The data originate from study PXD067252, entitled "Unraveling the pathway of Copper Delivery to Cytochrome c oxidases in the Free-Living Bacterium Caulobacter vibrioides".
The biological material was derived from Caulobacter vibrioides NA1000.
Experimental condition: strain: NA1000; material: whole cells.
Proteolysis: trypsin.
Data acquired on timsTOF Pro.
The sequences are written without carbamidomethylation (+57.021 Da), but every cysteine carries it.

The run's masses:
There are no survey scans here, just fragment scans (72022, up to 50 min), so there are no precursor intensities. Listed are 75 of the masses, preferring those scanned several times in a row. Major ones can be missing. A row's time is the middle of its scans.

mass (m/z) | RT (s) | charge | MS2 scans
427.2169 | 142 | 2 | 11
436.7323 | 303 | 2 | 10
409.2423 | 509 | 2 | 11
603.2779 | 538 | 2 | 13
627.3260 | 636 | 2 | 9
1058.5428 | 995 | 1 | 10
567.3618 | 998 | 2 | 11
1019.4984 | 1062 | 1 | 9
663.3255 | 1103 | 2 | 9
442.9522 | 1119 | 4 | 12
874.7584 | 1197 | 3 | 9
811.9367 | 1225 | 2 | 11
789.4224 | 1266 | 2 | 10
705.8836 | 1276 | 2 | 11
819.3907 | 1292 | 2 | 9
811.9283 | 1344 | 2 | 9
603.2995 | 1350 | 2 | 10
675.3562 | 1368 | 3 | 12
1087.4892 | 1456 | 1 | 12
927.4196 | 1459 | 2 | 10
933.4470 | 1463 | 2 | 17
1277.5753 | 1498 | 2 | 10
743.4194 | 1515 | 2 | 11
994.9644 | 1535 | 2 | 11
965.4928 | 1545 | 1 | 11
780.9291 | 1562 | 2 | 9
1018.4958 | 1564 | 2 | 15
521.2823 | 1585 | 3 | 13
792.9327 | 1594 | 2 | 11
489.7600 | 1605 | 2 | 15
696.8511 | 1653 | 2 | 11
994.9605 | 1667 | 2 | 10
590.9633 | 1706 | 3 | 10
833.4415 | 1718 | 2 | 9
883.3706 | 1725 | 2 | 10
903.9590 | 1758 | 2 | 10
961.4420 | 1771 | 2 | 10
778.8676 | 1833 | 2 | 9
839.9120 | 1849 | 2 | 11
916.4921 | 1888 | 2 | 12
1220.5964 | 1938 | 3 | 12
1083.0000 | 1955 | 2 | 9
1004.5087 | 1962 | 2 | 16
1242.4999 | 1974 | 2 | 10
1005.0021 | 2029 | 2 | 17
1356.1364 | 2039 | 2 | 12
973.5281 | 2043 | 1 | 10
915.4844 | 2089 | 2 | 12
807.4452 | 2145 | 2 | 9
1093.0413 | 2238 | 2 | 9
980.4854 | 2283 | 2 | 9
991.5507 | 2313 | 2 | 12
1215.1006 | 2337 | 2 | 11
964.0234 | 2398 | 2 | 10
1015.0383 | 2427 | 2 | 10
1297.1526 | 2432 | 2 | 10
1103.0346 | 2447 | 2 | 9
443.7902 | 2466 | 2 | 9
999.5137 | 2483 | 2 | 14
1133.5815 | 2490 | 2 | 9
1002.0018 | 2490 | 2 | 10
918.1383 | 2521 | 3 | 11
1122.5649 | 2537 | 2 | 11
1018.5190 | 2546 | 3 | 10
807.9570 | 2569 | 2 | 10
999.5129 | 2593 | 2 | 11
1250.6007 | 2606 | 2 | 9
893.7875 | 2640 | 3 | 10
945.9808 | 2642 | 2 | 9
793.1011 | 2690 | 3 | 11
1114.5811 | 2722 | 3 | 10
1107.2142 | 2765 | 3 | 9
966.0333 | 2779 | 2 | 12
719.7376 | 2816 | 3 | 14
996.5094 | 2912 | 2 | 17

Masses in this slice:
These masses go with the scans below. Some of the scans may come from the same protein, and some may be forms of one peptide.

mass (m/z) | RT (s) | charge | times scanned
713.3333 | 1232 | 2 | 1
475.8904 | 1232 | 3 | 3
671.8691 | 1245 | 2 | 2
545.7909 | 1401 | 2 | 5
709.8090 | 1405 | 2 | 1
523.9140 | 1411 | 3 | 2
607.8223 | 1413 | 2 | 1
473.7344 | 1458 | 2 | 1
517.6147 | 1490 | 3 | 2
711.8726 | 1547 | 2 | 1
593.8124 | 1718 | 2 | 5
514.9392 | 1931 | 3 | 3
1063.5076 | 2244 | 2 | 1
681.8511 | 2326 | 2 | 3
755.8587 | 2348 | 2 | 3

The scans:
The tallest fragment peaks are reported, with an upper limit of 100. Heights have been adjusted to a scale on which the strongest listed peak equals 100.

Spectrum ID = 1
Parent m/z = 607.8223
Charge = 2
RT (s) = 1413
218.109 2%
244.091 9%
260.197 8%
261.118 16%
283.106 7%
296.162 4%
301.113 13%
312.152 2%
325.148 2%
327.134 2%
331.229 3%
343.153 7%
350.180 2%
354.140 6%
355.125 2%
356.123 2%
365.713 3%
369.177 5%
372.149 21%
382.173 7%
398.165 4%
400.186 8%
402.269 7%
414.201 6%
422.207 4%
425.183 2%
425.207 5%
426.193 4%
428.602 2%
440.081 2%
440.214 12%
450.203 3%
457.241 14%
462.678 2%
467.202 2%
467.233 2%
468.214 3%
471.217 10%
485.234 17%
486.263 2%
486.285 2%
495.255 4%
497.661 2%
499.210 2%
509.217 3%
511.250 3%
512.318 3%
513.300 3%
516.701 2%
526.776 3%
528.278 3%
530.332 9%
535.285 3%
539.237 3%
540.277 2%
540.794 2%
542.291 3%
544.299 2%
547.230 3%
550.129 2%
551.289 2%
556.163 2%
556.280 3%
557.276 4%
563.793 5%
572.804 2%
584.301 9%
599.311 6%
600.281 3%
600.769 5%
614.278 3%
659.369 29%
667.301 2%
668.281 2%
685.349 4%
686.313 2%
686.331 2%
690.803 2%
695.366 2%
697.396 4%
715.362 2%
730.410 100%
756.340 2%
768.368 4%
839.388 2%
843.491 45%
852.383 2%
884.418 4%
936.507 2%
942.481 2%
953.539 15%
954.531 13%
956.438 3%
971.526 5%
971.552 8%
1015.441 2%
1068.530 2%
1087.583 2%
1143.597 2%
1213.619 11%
Likeliest peptide: AGDQIAEQAAIK - 0.99
Peak labels: {"b3": 244.091, "y2": 260.197, "int GDQ": 301.113, "y3": 331.229, "b4-H2O": 354.140, "b4-NH3": 355.125, "y7^2": 365.713, "b4": 372.149, "y4": 402.269, "a5": 457.241, "b5-H2O": 467.233, "b5-NH3": 468.214, "b5": 485.234, "y9^2": 486.285, "y5-NH3": 513.300, "a6": 528.278, "y5": 530.332, "y10-NH3^2": 535.285, "b6-NH3": 539.237, "b6": 556.280, "y11-NH3^2": 563.793, "precursor-NH3^2": 599.311, "y6": 659.369, "b7-H2O": 667.301, "b7-NH3": 668.281, "y7": 730.410, "y8": 843.491, "b9": 884.418, "y9-H2O": 953.539, "y9-NH3": 954.531, "y9": 971.552, "b11": 1068.530, "y11": 1143.597}

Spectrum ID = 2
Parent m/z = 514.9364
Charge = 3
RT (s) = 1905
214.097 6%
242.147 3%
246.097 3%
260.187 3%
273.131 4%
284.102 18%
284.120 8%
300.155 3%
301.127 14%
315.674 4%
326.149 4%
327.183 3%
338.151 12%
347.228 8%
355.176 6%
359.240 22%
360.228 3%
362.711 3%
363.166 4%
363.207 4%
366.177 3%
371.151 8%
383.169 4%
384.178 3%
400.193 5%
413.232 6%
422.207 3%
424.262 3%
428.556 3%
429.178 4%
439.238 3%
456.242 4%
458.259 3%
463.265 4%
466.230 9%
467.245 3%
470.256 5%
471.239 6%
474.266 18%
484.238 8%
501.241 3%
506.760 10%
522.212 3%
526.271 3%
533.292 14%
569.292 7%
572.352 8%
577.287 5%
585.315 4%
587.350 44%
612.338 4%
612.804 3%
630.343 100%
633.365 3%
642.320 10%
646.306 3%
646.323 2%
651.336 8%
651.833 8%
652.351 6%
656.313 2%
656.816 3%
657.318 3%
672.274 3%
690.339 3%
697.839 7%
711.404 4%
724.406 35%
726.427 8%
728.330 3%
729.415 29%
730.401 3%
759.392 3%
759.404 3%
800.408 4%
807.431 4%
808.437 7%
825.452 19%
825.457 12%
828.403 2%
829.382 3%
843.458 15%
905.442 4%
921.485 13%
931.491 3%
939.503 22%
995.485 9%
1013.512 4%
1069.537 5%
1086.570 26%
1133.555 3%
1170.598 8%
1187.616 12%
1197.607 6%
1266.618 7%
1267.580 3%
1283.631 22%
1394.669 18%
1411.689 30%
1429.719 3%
Likeliest peptide: LQNTFNTHLDIAR - 0.99
Peak labels: {"b2": 242.147, "int DIA": 300.155, "y3": 359.240, "y6^2": 362.711, "int NTF": 363.166, "int HLD": 366.177, "y7^2": 413.232, "b4-H2O": 439.238, "y8^2": 470.256, "y4": 474.266, "b9-H2O^2": 526.271, "y10-H2O^2": 585.315, "y5": 587.350, "y11-H2O^2": 642.320, "y11^2": 651.336, "y11^2 13C": 651.833, "y6": 724.406, "y7-NH3": 808.437, "y7": 825.457, "y8-H2O": 921.485, "y8": 939.503, "b9": 1069.537, "y9": 1086.570, "y10-NH3": 1170.598, "y10": 1187.616, "y11-H2O": 1283.631, "y12-H2O": 1411.689, "y12": 1429.719}
Probably mixed in: WNVPADSLK (2+, m/z 515.27): b2 301.127, y3 347.228, y5 533.292, y6 630.343, y7 729.415, y8 843.458

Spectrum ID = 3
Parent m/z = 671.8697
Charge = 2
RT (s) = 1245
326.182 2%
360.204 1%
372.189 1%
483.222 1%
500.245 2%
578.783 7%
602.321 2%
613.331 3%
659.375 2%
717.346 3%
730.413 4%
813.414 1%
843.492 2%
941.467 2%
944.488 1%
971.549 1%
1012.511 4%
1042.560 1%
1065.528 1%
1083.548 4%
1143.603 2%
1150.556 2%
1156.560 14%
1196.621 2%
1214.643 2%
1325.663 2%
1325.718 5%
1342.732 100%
Relative to scan 1, the neutral mass is about 128.09 Da heavier. Recurring here: that scan's y6, y7, y8, y9 and y11. Shifted by that mass: scan 1's b3 to 372.189 (b4 here), b4 to 500.245 (b5 here), b5 to 613.331 (b6 here), b9 to 1012.511 (b10 here), b11 to 1196.621 (b12 here).
Likeliest peptide: KAGDQIAEQAAIK - 0.99
Peak labels: {"b4": 372.189, "b5-NH3": 483.222, "b5": 500.245, "b6": 613.331, "y6": 659.375, "y7": 730.413, "b8": 813.414, "y8": 843.492, "b9": 941.467, "y9": 971.549, "b10": 1012.511, "b11-H2O": 1065.528, "b11": 1083.548, "y11": 1143.603, "b12": 1196.621, "y12": 1214.643, "precursor": 1342.732}

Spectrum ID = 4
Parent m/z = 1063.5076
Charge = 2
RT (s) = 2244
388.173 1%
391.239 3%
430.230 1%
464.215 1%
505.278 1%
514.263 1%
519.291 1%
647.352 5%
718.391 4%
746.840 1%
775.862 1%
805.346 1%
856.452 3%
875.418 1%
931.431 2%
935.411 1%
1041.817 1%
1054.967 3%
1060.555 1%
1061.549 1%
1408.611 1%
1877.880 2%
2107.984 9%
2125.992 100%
Likeliest peptide: FTQSLGCWSGFHAQQMIK - 0.90
Peak labels: {"y3": 391.239, "b4": 464.215, "y4": 519.291, "y5": 647.352, "y6": 718.391, "y12^2": 746.840, "y15^2": 875.418, "precursor-NH3^2": 1054.967, "b12": 1408.611, "y16": 1877.880, "precursor": 2125.992}

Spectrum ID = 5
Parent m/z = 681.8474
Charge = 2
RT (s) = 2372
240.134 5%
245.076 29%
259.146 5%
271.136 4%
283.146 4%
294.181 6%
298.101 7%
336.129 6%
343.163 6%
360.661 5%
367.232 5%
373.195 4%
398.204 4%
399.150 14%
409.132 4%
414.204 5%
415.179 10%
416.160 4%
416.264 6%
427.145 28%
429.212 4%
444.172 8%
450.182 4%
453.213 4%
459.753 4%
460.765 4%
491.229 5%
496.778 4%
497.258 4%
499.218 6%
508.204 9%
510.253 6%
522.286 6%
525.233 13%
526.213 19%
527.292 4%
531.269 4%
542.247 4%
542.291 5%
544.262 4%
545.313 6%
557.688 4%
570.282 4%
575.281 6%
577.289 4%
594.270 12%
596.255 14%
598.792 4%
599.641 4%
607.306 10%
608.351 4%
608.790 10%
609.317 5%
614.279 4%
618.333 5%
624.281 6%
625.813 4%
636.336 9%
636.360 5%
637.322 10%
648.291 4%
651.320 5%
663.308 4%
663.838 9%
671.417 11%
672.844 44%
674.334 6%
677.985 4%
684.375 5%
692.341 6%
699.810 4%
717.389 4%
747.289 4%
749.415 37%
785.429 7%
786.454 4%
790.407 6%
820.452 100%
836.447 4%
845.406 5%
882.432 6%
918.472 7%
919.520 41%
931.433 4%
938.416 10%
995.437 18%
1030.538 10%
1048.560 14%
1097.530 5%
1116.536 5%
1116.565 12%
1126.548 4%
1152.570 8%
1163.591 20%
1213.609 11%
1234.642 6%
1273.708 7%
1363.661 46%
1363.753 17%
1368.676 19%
Likeliest peptide: QADEVAINDLFK - 0.99
Peak labels: {"int DE": 245.076, "y2": 294.181, "b3-NH3": 298.101, "int IND": 343.163, "int ADEV": 415.179, "b4-NH3": 427.145, "b4": 444.172, "y4": 522.286, "b5-H2O": 525.233, "b5-NH3": 526.213, "y11-NH3^2": 609.317, "b6": 614.279, "y5-H2O": 618.333, "y5": 636.336, "precursor-H2O^2": 672.844, "y6": 749.415, "y7": 820.452, "y8": 919.520, "b9-H2O": 938.416, "y9-H2O": 1030.538, "y9": 1048.560, "y10": 1163.591, "y11": 1234.642}

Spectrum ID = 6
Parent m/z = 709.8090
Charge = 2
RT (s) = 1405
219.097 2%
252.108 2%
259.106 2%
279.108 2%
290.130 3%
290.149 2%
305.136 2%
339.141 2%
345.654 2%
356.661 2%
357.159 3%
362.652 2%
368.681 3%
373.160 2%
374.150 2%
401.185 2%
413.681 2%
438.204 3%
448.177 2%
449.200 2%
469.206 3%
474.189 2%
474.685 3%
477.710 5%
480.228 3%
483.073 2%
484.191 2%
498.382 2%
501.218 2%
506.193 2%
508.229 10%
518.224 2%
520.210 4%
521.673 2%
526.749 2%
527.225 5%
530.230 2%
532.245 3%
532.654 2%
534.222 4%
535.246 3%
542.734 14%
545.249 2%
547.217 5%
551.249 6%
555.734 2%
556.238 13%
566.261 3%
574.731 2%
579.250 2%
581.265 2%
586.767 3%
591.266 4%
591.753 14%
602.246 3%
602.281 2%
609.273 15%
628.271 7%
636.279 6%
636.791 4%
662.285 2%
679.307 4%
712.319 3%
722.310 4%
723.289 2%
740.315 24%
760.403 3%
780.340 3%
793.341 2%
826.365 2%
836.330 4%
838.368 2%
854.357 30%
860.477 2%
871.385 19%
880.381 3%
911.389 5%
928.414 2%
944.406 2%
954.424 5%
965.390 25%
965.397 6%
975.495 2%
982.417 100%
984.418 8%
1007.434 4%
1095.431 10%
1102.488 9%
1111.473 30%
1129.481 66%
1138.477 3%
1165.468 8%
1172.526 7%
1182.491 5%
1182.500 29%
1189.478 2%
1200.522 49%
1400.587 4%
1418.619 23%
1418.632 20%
Likeliest peptide: AGGHANTMNQFAAE - 0.99
Peak labels: {"y2": 219.097, "int GGH": 252.108, "y3": 290.130, "int FAA": 290.149, "b7^2": 305.136, "int MNQ": 374.150, "a6": 480.228, "b6": 508.229, "b11-H2O^2": 556.238, "b7-H2O": 591.266, "b12-H2O^2": 591.753, "b7": 609.273, "b13^2": 636.279, "y6-NH3": 662.285, "y6": 679.307, "a8": 712.319, "b8-H2O": 722.310, "b8-NH3": 723.289, "b8": 740.315, "a9": 826.365, "b9-H2O": 836.330, "b9": 854.357, "y8": 911.389, "a10": 954.424, "b10-NH3": 965.390, "b10": 982.417, "y9-H2O": 1007.434, "b11-H2O": 1111.473, "b11": 1129.481, "a12": 1172.526, "b12-H2O": 1182.500, "b12": 1200.522, "precursor": 1418.619}

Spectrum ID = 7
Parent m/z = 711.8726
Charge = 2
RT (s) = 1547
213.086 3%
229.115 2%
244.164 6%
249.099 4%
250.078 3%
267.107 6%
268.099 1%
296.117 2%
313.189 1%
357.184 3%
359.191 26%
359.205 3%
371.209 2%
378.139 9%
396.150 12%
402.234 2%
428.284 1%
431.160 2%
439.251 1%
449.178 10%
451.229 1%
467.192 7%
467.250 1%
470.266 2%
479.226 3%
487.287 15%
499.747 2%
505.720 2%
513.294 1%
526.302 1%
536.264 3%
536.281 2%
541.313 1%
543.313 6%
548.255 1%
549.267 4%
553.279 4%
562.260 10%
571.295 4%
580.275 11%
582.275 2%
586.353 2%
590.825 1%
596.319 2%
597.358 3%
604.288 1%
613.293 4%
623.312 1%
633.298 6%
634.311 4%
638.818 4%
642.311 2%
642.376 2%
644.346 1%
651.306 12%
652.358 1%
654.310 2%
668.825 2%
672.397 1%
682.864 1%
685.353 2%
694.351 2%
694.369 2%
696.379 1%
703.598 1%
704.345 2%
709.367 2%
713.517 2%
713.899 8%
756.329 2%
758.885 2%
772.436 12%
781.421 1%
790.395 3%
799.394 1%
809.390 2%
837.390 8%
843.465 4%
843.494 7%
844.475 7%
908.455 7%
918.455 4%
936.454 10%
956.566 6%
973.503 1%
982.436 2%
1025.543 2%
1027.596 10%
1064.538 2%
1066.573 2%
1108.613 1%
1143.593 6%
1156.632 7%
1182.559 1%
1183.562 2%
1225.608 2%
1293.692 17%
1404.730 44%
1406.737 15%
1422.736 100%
Likeliest peptide: EHEALAWVKPDK - 0.99
Peak labels: {"int PD": 213.086, "b2-H2O": 249.099, "b2": 267.107, "y3": 359.191, "int LAW": 371.209, "b3-H2O": 378.139, "b3": 396.150, "b4-H2O": 449.178, "int HEAL": 451.229, "b4": 467.192, "y4-NH3": 470.266, "y4": 487.287, "b5-H2O": 562.260, "b5": 580.275, "y5": 586.353, "a6": 623.312, "b6-H2O": 633.298, "b11^2": 638.818, "b6": 651.306, "y6": 772.436, "a7": 809.390, "b7": 837.390, "y7": 843.465, "a8": 908.455, "b8-H2O": 918.455, "b8": 936.454, "y8": 956.566, "y9": 1027.596, "b9": 1064.538, "b10-H2O": 1143.593, "y10": 1156.632, "y11": 1293.692, "precursor": 1422.736}

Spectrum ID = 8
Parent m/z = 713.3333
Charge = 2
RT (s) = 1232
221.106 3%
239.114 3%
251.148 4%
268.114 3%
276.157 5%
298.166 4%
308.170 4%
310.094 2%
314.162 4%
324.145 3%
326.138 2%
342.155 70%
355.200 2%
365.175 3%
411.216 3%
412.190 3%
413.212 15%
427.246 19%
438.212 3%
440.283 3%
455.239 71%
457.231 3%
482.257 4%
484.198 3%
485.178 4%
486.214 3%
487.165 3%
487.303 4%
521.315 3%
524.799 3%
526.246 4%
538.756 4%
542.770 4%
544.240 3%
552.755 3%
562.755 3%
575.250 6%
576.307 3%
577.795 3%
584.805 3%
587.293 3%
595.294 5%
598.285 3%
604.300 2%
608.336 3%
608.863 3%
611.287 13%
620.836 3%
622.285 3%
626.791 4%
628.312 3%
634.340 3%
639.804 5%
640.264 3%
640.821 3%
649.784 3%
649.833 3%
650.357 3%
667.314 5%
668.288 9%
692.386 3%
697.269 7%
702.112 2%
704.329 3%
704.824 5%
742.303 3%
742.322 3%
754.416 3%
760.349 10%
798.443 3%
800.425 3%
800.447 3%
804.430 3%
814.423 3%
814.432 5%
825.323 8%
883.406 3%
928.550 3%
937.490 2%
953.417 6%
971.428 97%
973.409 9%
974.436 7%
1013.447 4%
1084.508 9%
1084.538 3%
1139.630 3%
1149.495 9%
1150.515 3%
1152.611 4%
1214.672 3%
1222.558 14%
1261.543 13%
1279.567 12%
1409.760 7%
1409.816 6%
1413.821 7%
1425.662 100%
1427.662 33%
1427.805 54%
Likeliest peptide: FGHLPDQSMHEK - 0.99
Peak labels: {"int HL": 251.148, "y2": 276.157, "int GHL": 308.170, "a3": 314.162, "b3-H2O": 324.145, "b3": 342.155, "y3": 413.212, "a4": 427.246, "b4": 455.239, "int QSMH": 484.198, "int SMHE": 485.178, "y8^2": 486.214, "y4-H2O": 526.246, "y10^2": 611.287, "y11^2": 639.804, "b6": 667.314, "precursor-H2O^2": 704.329, "precursor-NH3^2": 704.824, "y6-NH3": 742.322, "y8-H2O": 953.417, "y8": 971.428, "b9": 1013.447, "y9": 1084.508, "b10": 1150.515, "b11-H2O": 1261.543, "b11": 1279.567, "precursor": 1425.662}

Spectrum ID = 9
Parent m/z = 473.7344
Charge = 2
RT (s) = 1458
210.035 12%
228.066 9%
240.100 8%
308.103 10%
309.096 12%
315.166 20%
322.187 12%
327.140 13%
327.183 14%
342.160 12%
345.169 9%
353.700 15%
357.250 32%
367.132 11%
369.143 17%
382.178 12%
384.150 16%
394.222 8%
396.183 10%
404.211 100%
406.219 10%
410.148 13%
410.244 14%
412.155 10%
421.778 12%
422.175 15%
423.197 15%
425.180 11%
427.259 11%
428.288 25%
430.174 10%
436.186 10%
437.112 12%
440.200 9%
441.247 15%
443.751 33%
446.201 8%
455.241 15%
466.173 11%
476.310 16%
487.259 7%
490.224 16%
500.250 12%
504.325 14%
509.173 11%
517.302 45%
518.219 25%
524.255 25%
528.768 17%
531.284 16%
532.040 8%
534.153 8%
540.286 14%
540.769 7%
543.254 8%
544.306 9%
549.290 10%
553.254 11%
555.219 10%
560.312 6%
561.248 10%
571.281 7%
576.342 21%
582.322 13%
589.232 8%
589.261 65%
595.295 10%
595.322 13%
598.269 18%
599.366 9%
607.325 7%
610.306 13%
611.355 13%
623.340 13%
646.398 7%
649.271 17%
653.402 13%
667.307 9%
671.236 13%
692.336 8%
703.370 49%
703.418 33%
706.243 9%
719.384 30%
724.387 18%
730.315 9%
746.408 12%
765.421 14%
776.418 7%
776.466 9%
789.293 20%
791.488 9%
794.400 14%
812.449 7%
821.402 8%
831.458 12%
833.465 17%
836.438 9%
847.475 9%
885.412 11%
Likeliest peptide: DQWIAEGK - 0.90
Peak labels: {"y3-H2O": 315.166, "y4": 404.211, "b3-H2O": 412.155, "b3": 430.174, "y5": 517.302, "b4": 543.254, "y6": 703.370}

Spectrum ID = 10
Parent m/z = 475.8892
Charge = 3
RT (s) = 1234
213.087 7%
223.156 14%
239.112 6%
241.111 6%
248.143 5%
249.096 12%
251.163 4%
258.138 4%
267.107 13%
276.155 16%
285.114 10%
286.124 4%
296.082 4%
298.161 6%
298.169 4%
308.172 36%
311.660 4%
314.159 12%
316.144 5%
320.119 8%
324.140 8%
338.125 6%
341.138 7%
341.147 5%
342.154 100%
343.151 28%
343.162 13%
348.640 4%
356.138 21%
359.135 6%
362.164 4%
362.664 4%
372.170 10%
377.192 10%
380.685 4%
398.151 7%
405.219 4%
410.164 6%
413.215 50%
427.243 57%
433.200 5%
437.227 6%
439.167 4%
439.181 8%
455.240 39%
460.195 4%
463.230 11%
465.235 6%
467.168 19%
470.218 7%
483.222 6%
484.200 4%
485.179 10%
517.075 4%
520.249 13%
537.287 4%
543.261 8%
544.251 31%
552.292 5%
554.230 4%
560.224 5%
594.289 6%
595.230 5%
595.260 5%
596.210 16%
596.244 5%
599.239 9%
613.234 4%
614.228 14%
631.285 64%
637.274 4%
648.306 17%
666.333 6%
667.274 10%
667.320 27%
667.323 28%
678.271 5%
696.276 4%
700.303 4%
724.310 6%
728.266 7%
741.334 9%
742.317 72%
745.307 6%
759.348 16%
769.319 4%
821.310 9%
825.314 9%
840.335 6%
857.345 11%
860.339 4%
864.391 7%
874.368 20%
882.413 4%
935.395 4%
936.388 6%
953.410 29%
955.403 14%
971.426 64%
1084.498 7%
The same neutral mass as scan 8, at another charge and at about the same time. The peaks in common include that scan's b3, b4, b6, y2, y3, y8 and y9.
Likeliest peptide: FGHLPDQSMHEK - 0.99
Peak labels: {"int PD": 213.087, "int HE-CO": 239.112, "int HE-H2O": 249.096, "int HE": 267.107, "y2": 276.155, "int GHL": 308.172, "a3": 314.159, "y5^2": 316.144, "b3-H2O": 324.140, "int PDQ": 341.147, "b3": 342.154, "int SMH": 356.138, "int MHE": 398.151, "y3": 413.215, "a4": 427.243, "b8-NH3^2": 433.200, "b4-H2O": 437.227, "b4": 455.240, "int HLPD": 463.230, "precursor-NH3^3": 470.218, "int QSMH": 484.200, "int SMHE": 485.179, "y4": 544.251, "b5": 552.292, "y5": 631.285, "b6": 667.320, "int PDQSMH": 696.276, "y6-H2O": 741.334, "y6-NH3": 742.317, "y6": 759.348, "y7-NH3": 857.345, "b8-H2O": 864.391, "y7": 874.368, "b8": 882.413, "y8-H2O": 953.410, "y8": 971.426, "y9": 1084.498}

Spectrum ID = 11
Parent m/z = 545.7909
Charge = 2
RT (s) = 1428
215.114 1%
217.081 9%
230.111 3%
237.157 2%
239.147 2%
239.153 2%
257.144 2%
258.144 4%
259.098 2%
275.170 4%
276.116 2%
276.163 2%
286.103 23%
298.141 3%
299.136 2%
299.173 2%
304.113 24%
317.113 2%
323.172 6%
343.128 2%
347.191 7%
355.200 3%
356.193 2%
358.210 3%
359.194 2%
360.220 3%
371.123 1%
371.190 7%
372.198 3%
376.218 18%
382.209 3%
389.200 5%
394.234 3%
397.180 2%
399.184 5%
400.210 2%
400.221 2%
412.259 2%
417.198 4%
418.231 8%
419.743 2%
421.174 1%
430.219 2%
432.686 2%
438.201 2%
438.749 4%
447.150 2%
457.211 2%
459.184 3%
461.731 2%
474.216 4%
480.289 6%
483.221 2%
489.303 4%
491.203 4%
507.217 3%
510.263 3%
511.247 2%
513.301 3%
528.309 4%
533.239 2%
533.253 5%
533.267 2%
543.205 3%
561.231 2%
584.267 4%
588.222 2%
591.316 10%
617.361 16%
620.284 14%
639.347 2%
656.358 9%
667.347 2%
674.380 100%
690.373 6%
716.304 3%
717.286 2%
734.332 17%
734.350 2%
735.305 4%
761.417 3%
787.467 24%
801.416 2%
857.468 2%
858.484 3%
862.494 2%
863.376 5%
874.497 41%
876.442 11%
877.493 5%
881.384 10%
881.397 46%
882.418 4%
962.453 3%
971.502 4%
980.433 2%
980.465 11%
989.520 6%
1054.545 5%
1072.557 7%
Likeliest peptide: TDSLGAGLTQK - 0.99
Peak labels: {"b2": 217.081, "int TQ": 230.111, "y2-NH3": 258.144, "y2": 275.170, "a3": 276.116, "b3-H2O": 286.103, "int LGAG": 299.173, "b3": 304.113, "y3-H2O": 358.210, "y3-NH3": 359.194, "y3": 376.218, "a4": 389.200, "y8^2": 394.234, "b4-H2O": 399.184, "int GLTQ": 400.221, "b4": 417.198, "b5": 474.216, "y4": 489.303, "y5-H2O": 528.309, "b7-H2O": 584.267, "y6": 617.361, "y7": 674.380, "y8": 787.467, "y9-NH3": 857.468, "y9": 874.497, "y10-H2O": 971.502, "y10": 989.520}

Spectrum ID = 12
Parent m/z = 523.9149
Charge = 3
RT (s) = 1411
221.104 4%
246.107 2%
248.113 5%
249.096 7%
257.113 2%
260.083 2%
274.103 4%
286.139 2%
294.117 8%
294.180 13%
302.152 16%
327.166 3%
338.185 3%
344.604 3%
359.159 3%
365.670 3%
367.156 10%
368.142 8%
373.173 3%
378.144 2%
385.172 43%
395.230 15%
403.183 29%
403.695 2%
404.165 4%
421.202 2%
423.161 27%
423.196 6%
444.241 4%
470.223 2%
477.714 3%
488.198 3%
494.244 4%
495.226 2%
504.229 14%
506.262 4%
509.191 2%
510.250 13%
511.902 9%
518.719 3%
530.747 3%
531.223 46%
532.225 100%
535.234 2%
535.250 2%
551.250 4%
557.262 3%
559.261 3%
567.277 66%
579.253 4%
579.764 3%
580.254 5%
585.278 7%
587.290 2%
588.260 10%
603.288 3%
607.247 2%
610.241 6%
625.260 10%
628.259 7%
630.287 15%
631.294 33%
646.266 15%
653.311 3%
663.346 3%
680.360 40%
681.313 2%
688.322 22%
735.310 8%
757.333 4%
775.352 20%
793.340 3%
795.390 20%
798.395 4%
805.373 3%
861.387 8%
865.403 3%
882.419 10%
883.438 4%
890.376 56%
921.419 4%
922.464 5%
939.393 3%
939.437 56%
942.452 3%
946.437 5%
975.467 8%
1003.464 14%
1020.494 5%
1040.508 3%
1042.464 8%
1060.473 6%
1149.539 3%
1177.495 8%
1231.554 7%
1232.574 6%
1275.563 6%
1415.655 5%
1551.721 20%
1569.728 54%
Likeliest peptide: HQHEVGSDLGDTFK - 0.99
Peak labels: {"b2-H2O": 248.113, "b2-NH3": 249.096, "int GDT": 274.103, "int EVG": 286.139, "y2": 294.180, "int VGSD": 359.159, "int EVGS": 373.173, "b3-H2O": 385.172, "y3": 395.230, "b3": 403.183, "int HEVG": 423.196, "y9^2": 470.223, "a4": 504.229, "y4": 510.250, "b10^2": 530.747, "b4": 532.225, "y5": 567.277, "b11-H2O^2": 579.253, "b11^2": 588.260, "b5": 631.294, "y6-NH3": 663.346, "y6": 680.360, "b6": 688.322, "b7-H2O": 757.333, "b7": 775.352, "y7": 795.390, "y8-NH3": 865.403, "y8": 882.419, "b8": 890.376, "y9-H2O": 921.419, "y9": 939.437, "a9": 975.467, "b9": 1003.464, "y10-H2O": 1020.494, "b10-H2O": 1042.464, "b10": 1060.473, "y11-H2O": 1149.539, "y13-NH3": 1415.655, "precursor": 1569.728}

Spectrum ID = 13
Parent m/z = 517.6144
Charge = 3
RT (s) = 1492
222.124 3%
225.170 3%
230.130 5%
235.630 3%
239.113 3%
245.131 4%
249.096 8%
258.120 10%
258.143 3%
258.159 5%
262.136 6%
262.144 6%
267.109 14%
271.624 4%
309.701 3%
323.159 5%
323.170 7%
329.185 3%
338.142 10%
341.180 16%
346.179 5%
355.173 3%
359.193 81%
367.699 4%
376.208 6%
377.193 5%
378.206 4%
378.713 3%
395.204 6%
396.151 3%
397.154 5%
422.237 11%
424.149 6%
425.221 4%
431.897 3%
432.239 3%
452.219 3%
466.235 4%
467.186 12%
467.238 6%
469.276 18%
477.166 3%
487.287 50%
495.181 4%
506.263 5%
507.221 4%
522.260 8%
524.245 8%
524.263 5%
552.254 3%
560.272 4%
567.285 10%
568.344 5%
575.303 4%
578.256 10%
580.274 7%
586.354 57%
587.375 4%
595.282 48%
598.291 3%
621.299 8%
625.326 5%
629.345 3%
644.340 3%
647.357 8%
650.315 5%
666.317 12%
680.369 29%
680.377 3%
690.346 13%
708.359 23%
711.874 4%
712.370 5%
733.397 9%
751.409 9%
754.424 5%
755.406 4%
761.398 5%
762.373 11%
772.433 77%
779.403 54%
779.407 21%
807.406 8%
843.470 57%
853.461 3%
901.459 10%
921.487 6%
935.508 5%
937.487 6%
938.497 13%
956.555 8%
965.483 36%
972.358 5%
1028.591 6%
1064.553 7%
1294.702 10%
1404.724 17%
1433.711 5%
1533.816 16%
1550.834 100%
Relative to scan 7, the neutral mass is about 128.09 Da heavier. Recurring here: scan 7's y3, y4, y5, y6, y7 and y8. Moved by the same mass: scan 7's b2 to 395.204 (b3 here), b3 to 524.245 (b4 here), b4 to 595.282 (b5 here), b5 to 708.359 (b6 here), b6 to 779.403 (b7 here).
Likeliest peptide: KEHEALAWVKPDK - 0.99
Peak labels: {"y4-NH3^2": 235.630, "int EH-CO": 239.113, "int EH-H2O": 249.096, "b2": 258.143, "y2": 262.136, "int EH": 267.109, "int HEA": 338.142, "y3-H2O": 341.180, "y3": 359.193, "b3-H2O": 377.193, "y6-NH3^2": 378.206, "b3": 395.204, "int EHE": 396.151, "y7^2": 422.237, "int EHEA": 467.186, "y4-H2O": 469.276, "y4": 487.287, "b4-NH3": 507.221, "b4": 524.245, "b9-NH3^2": 524.263, "a5": 567.285, "y5-H2O": 568.344, "b5-NH3": 578.256, "y5": 586.354, "b5": 595.282, "y11^2": 647.357, "a6": 680.369, "b6": 708.359, "y12^2": 711.874, "y12^2 13C": 712.370, "a7": 751.409, "y6-H2O": 754.424, "y6-NH3": 755.406, "b7-H2O": 761.398, "b7-NH3": 762.373, "y6": 772.433, "b7": 779.403, "y7": 843.470, "a8": 937.487, "y8": 956.555, "b8": 965.483, "b9": 1064.553, "b12": 1404.724, "precursor": 1550.834}

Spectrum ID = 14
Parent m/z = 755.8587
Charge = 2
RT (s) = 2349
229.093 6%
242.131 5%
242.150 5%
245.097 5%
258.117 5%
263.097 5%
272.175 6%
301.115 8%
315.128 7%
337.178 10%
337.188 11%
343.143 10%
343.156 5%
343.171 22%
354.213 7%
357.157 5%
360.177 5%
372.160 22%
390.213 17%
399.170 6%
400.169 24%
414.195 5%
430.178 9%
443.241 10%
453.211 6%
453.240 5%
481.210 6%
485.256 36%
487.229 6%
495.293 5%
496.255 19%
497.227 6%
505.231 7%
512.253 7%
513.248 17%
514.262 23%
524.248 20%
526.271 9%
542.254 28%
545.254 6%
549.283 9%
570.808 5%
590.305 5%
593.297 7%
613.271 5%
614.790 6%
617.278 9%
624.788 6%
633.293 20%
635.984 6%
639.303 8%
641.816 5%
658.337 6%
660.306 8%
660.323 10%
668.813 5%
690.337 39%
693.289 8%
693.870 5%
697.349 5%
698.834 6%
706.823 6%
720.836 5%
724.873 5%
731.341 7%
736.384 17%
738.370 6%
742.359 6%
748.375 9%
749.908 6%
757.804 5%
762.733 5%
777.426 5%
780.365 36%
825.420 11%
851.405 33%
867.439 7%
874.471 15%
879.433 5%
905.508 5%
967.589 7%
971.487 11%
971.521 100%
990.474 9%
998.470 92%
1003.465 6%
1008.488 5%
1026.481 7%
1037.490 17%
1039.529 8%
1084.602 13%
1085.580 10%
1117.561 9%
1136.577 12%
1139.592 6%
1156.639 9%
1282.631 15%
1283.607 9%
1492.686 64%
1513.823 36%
Likeliest peptide: MPNGLFAFQDGTGR - 0.99
Peak labels: {"int QDG": 301.115, "b3": 343.143, "y4": 390.213, "b4": 400.169, "a5": 485.256, "y5-H2O": 487.229, "y5": 505.231, "b5": 513.248, "y6": 633.293, "y12^2": 641.816, "b6": 660.323, "y13^2": 690.337, "b7": 731.341, "y7": 780.365, "y8": 851.405, "y9": 998.470, "y12": 1282.631}

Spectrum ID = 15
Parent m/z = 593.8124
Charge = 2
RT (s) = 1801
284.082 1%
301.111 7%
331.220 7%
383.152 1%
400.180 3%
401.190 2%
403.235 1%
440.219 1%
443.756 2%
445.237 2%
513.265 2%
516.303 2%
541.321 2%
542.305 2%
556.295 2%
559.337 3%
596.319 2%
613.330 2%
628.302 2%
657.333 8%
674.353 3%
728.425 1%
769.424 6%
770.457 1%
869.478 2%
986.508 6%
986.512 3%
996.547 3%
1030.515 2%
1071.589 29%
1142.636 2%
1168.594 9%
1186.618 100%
Likeliest peptide: DQIEAADLRR - 0.25
Peak labels: {"y2": 331.220, "y4-H2O": 541.321, "y4-NH3": 542.305, "y4": 559.337, "y5-NH3": 613.330, "b6": 628.302, "y9": 1071.589, "precursor": 1186.618}

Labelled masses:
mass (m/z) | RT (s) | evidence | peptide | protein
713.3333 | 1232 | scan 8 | FGHLPDQSMHEK | Isocitrate lyase (A0A0H3C983)
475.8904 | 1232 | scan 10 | FGHLPDQSMHEK | Isocitrate lyase (A0A0H3C983)
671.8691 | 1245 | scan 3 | KAGDQIAEQAAIK | Isocitrate lyase (A0A0H3C983)
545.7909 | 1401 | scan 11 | TDSLGAGLTQK | Isocitrate lyase (A0A0H3C983)
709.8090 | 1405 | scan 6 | AGGHANTMNQFAAE | Isocitrate lyase (A0A0H3C983)
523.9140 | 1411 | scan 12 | HQHEVGSDLGDTFK | Isocitrate lyase (A0A0H3C983)
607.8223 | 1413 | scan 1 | AGDQIAEQAAIK | Isocitrate lyase (A0A0H3C983)
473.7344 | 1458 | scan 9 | DQWIAEGK | Isocitrate lyase (A0A0H3C983)
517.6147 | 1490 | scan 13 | KEHEALAWVKPDK | 8-oxo-dGTP diphosphatase (A0A0H3C810)
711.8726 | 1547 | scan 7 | EHEALAWVKPDK | 8-oxo-dGTP diphosphatase (A0A0H3C810)
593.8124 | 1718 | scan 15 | DQIEAADLRR (only a guess) | a variant or close relative of Pseudouridine synthase (A0A0H3C4T0), if the peptide is right
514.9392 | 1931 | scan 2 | LQNTFNTHLDIAR | Isocitrate lyase (A0A0H3C983)
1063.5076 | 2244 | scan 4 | FTQSLGCWSGFHAQQMIK | Isocitrate lyase (A0A0H3C983)
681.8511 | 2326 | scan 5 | QADEVAINDLFK | Isocitrate lyase (A0A0H3C983)
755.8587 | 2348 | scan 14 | MPNGLFAFQDGTGR | Isocitrate lyase (A0A0H3C983)

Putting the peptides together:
- Scans 1, 2, 3, 4, 5, 6, 8, 9, 10, 11, 12 and 14: 11 peptides of Isocitrate lyase (CCNA_01841, A0A0H3C983). These scans cover residues 37-49, 69-86, 114-125, 141-152, 159-171, 263-273, 321-334, 401-408, 502-515 and 526-539 of its 539 residues.
- Scans 7 and 13: 2 peptides of 8-oxo-dGTP diphosphatase (CCNA_00876, A0A0H3C810). These scans cover residues 101-113 of its 134 residues.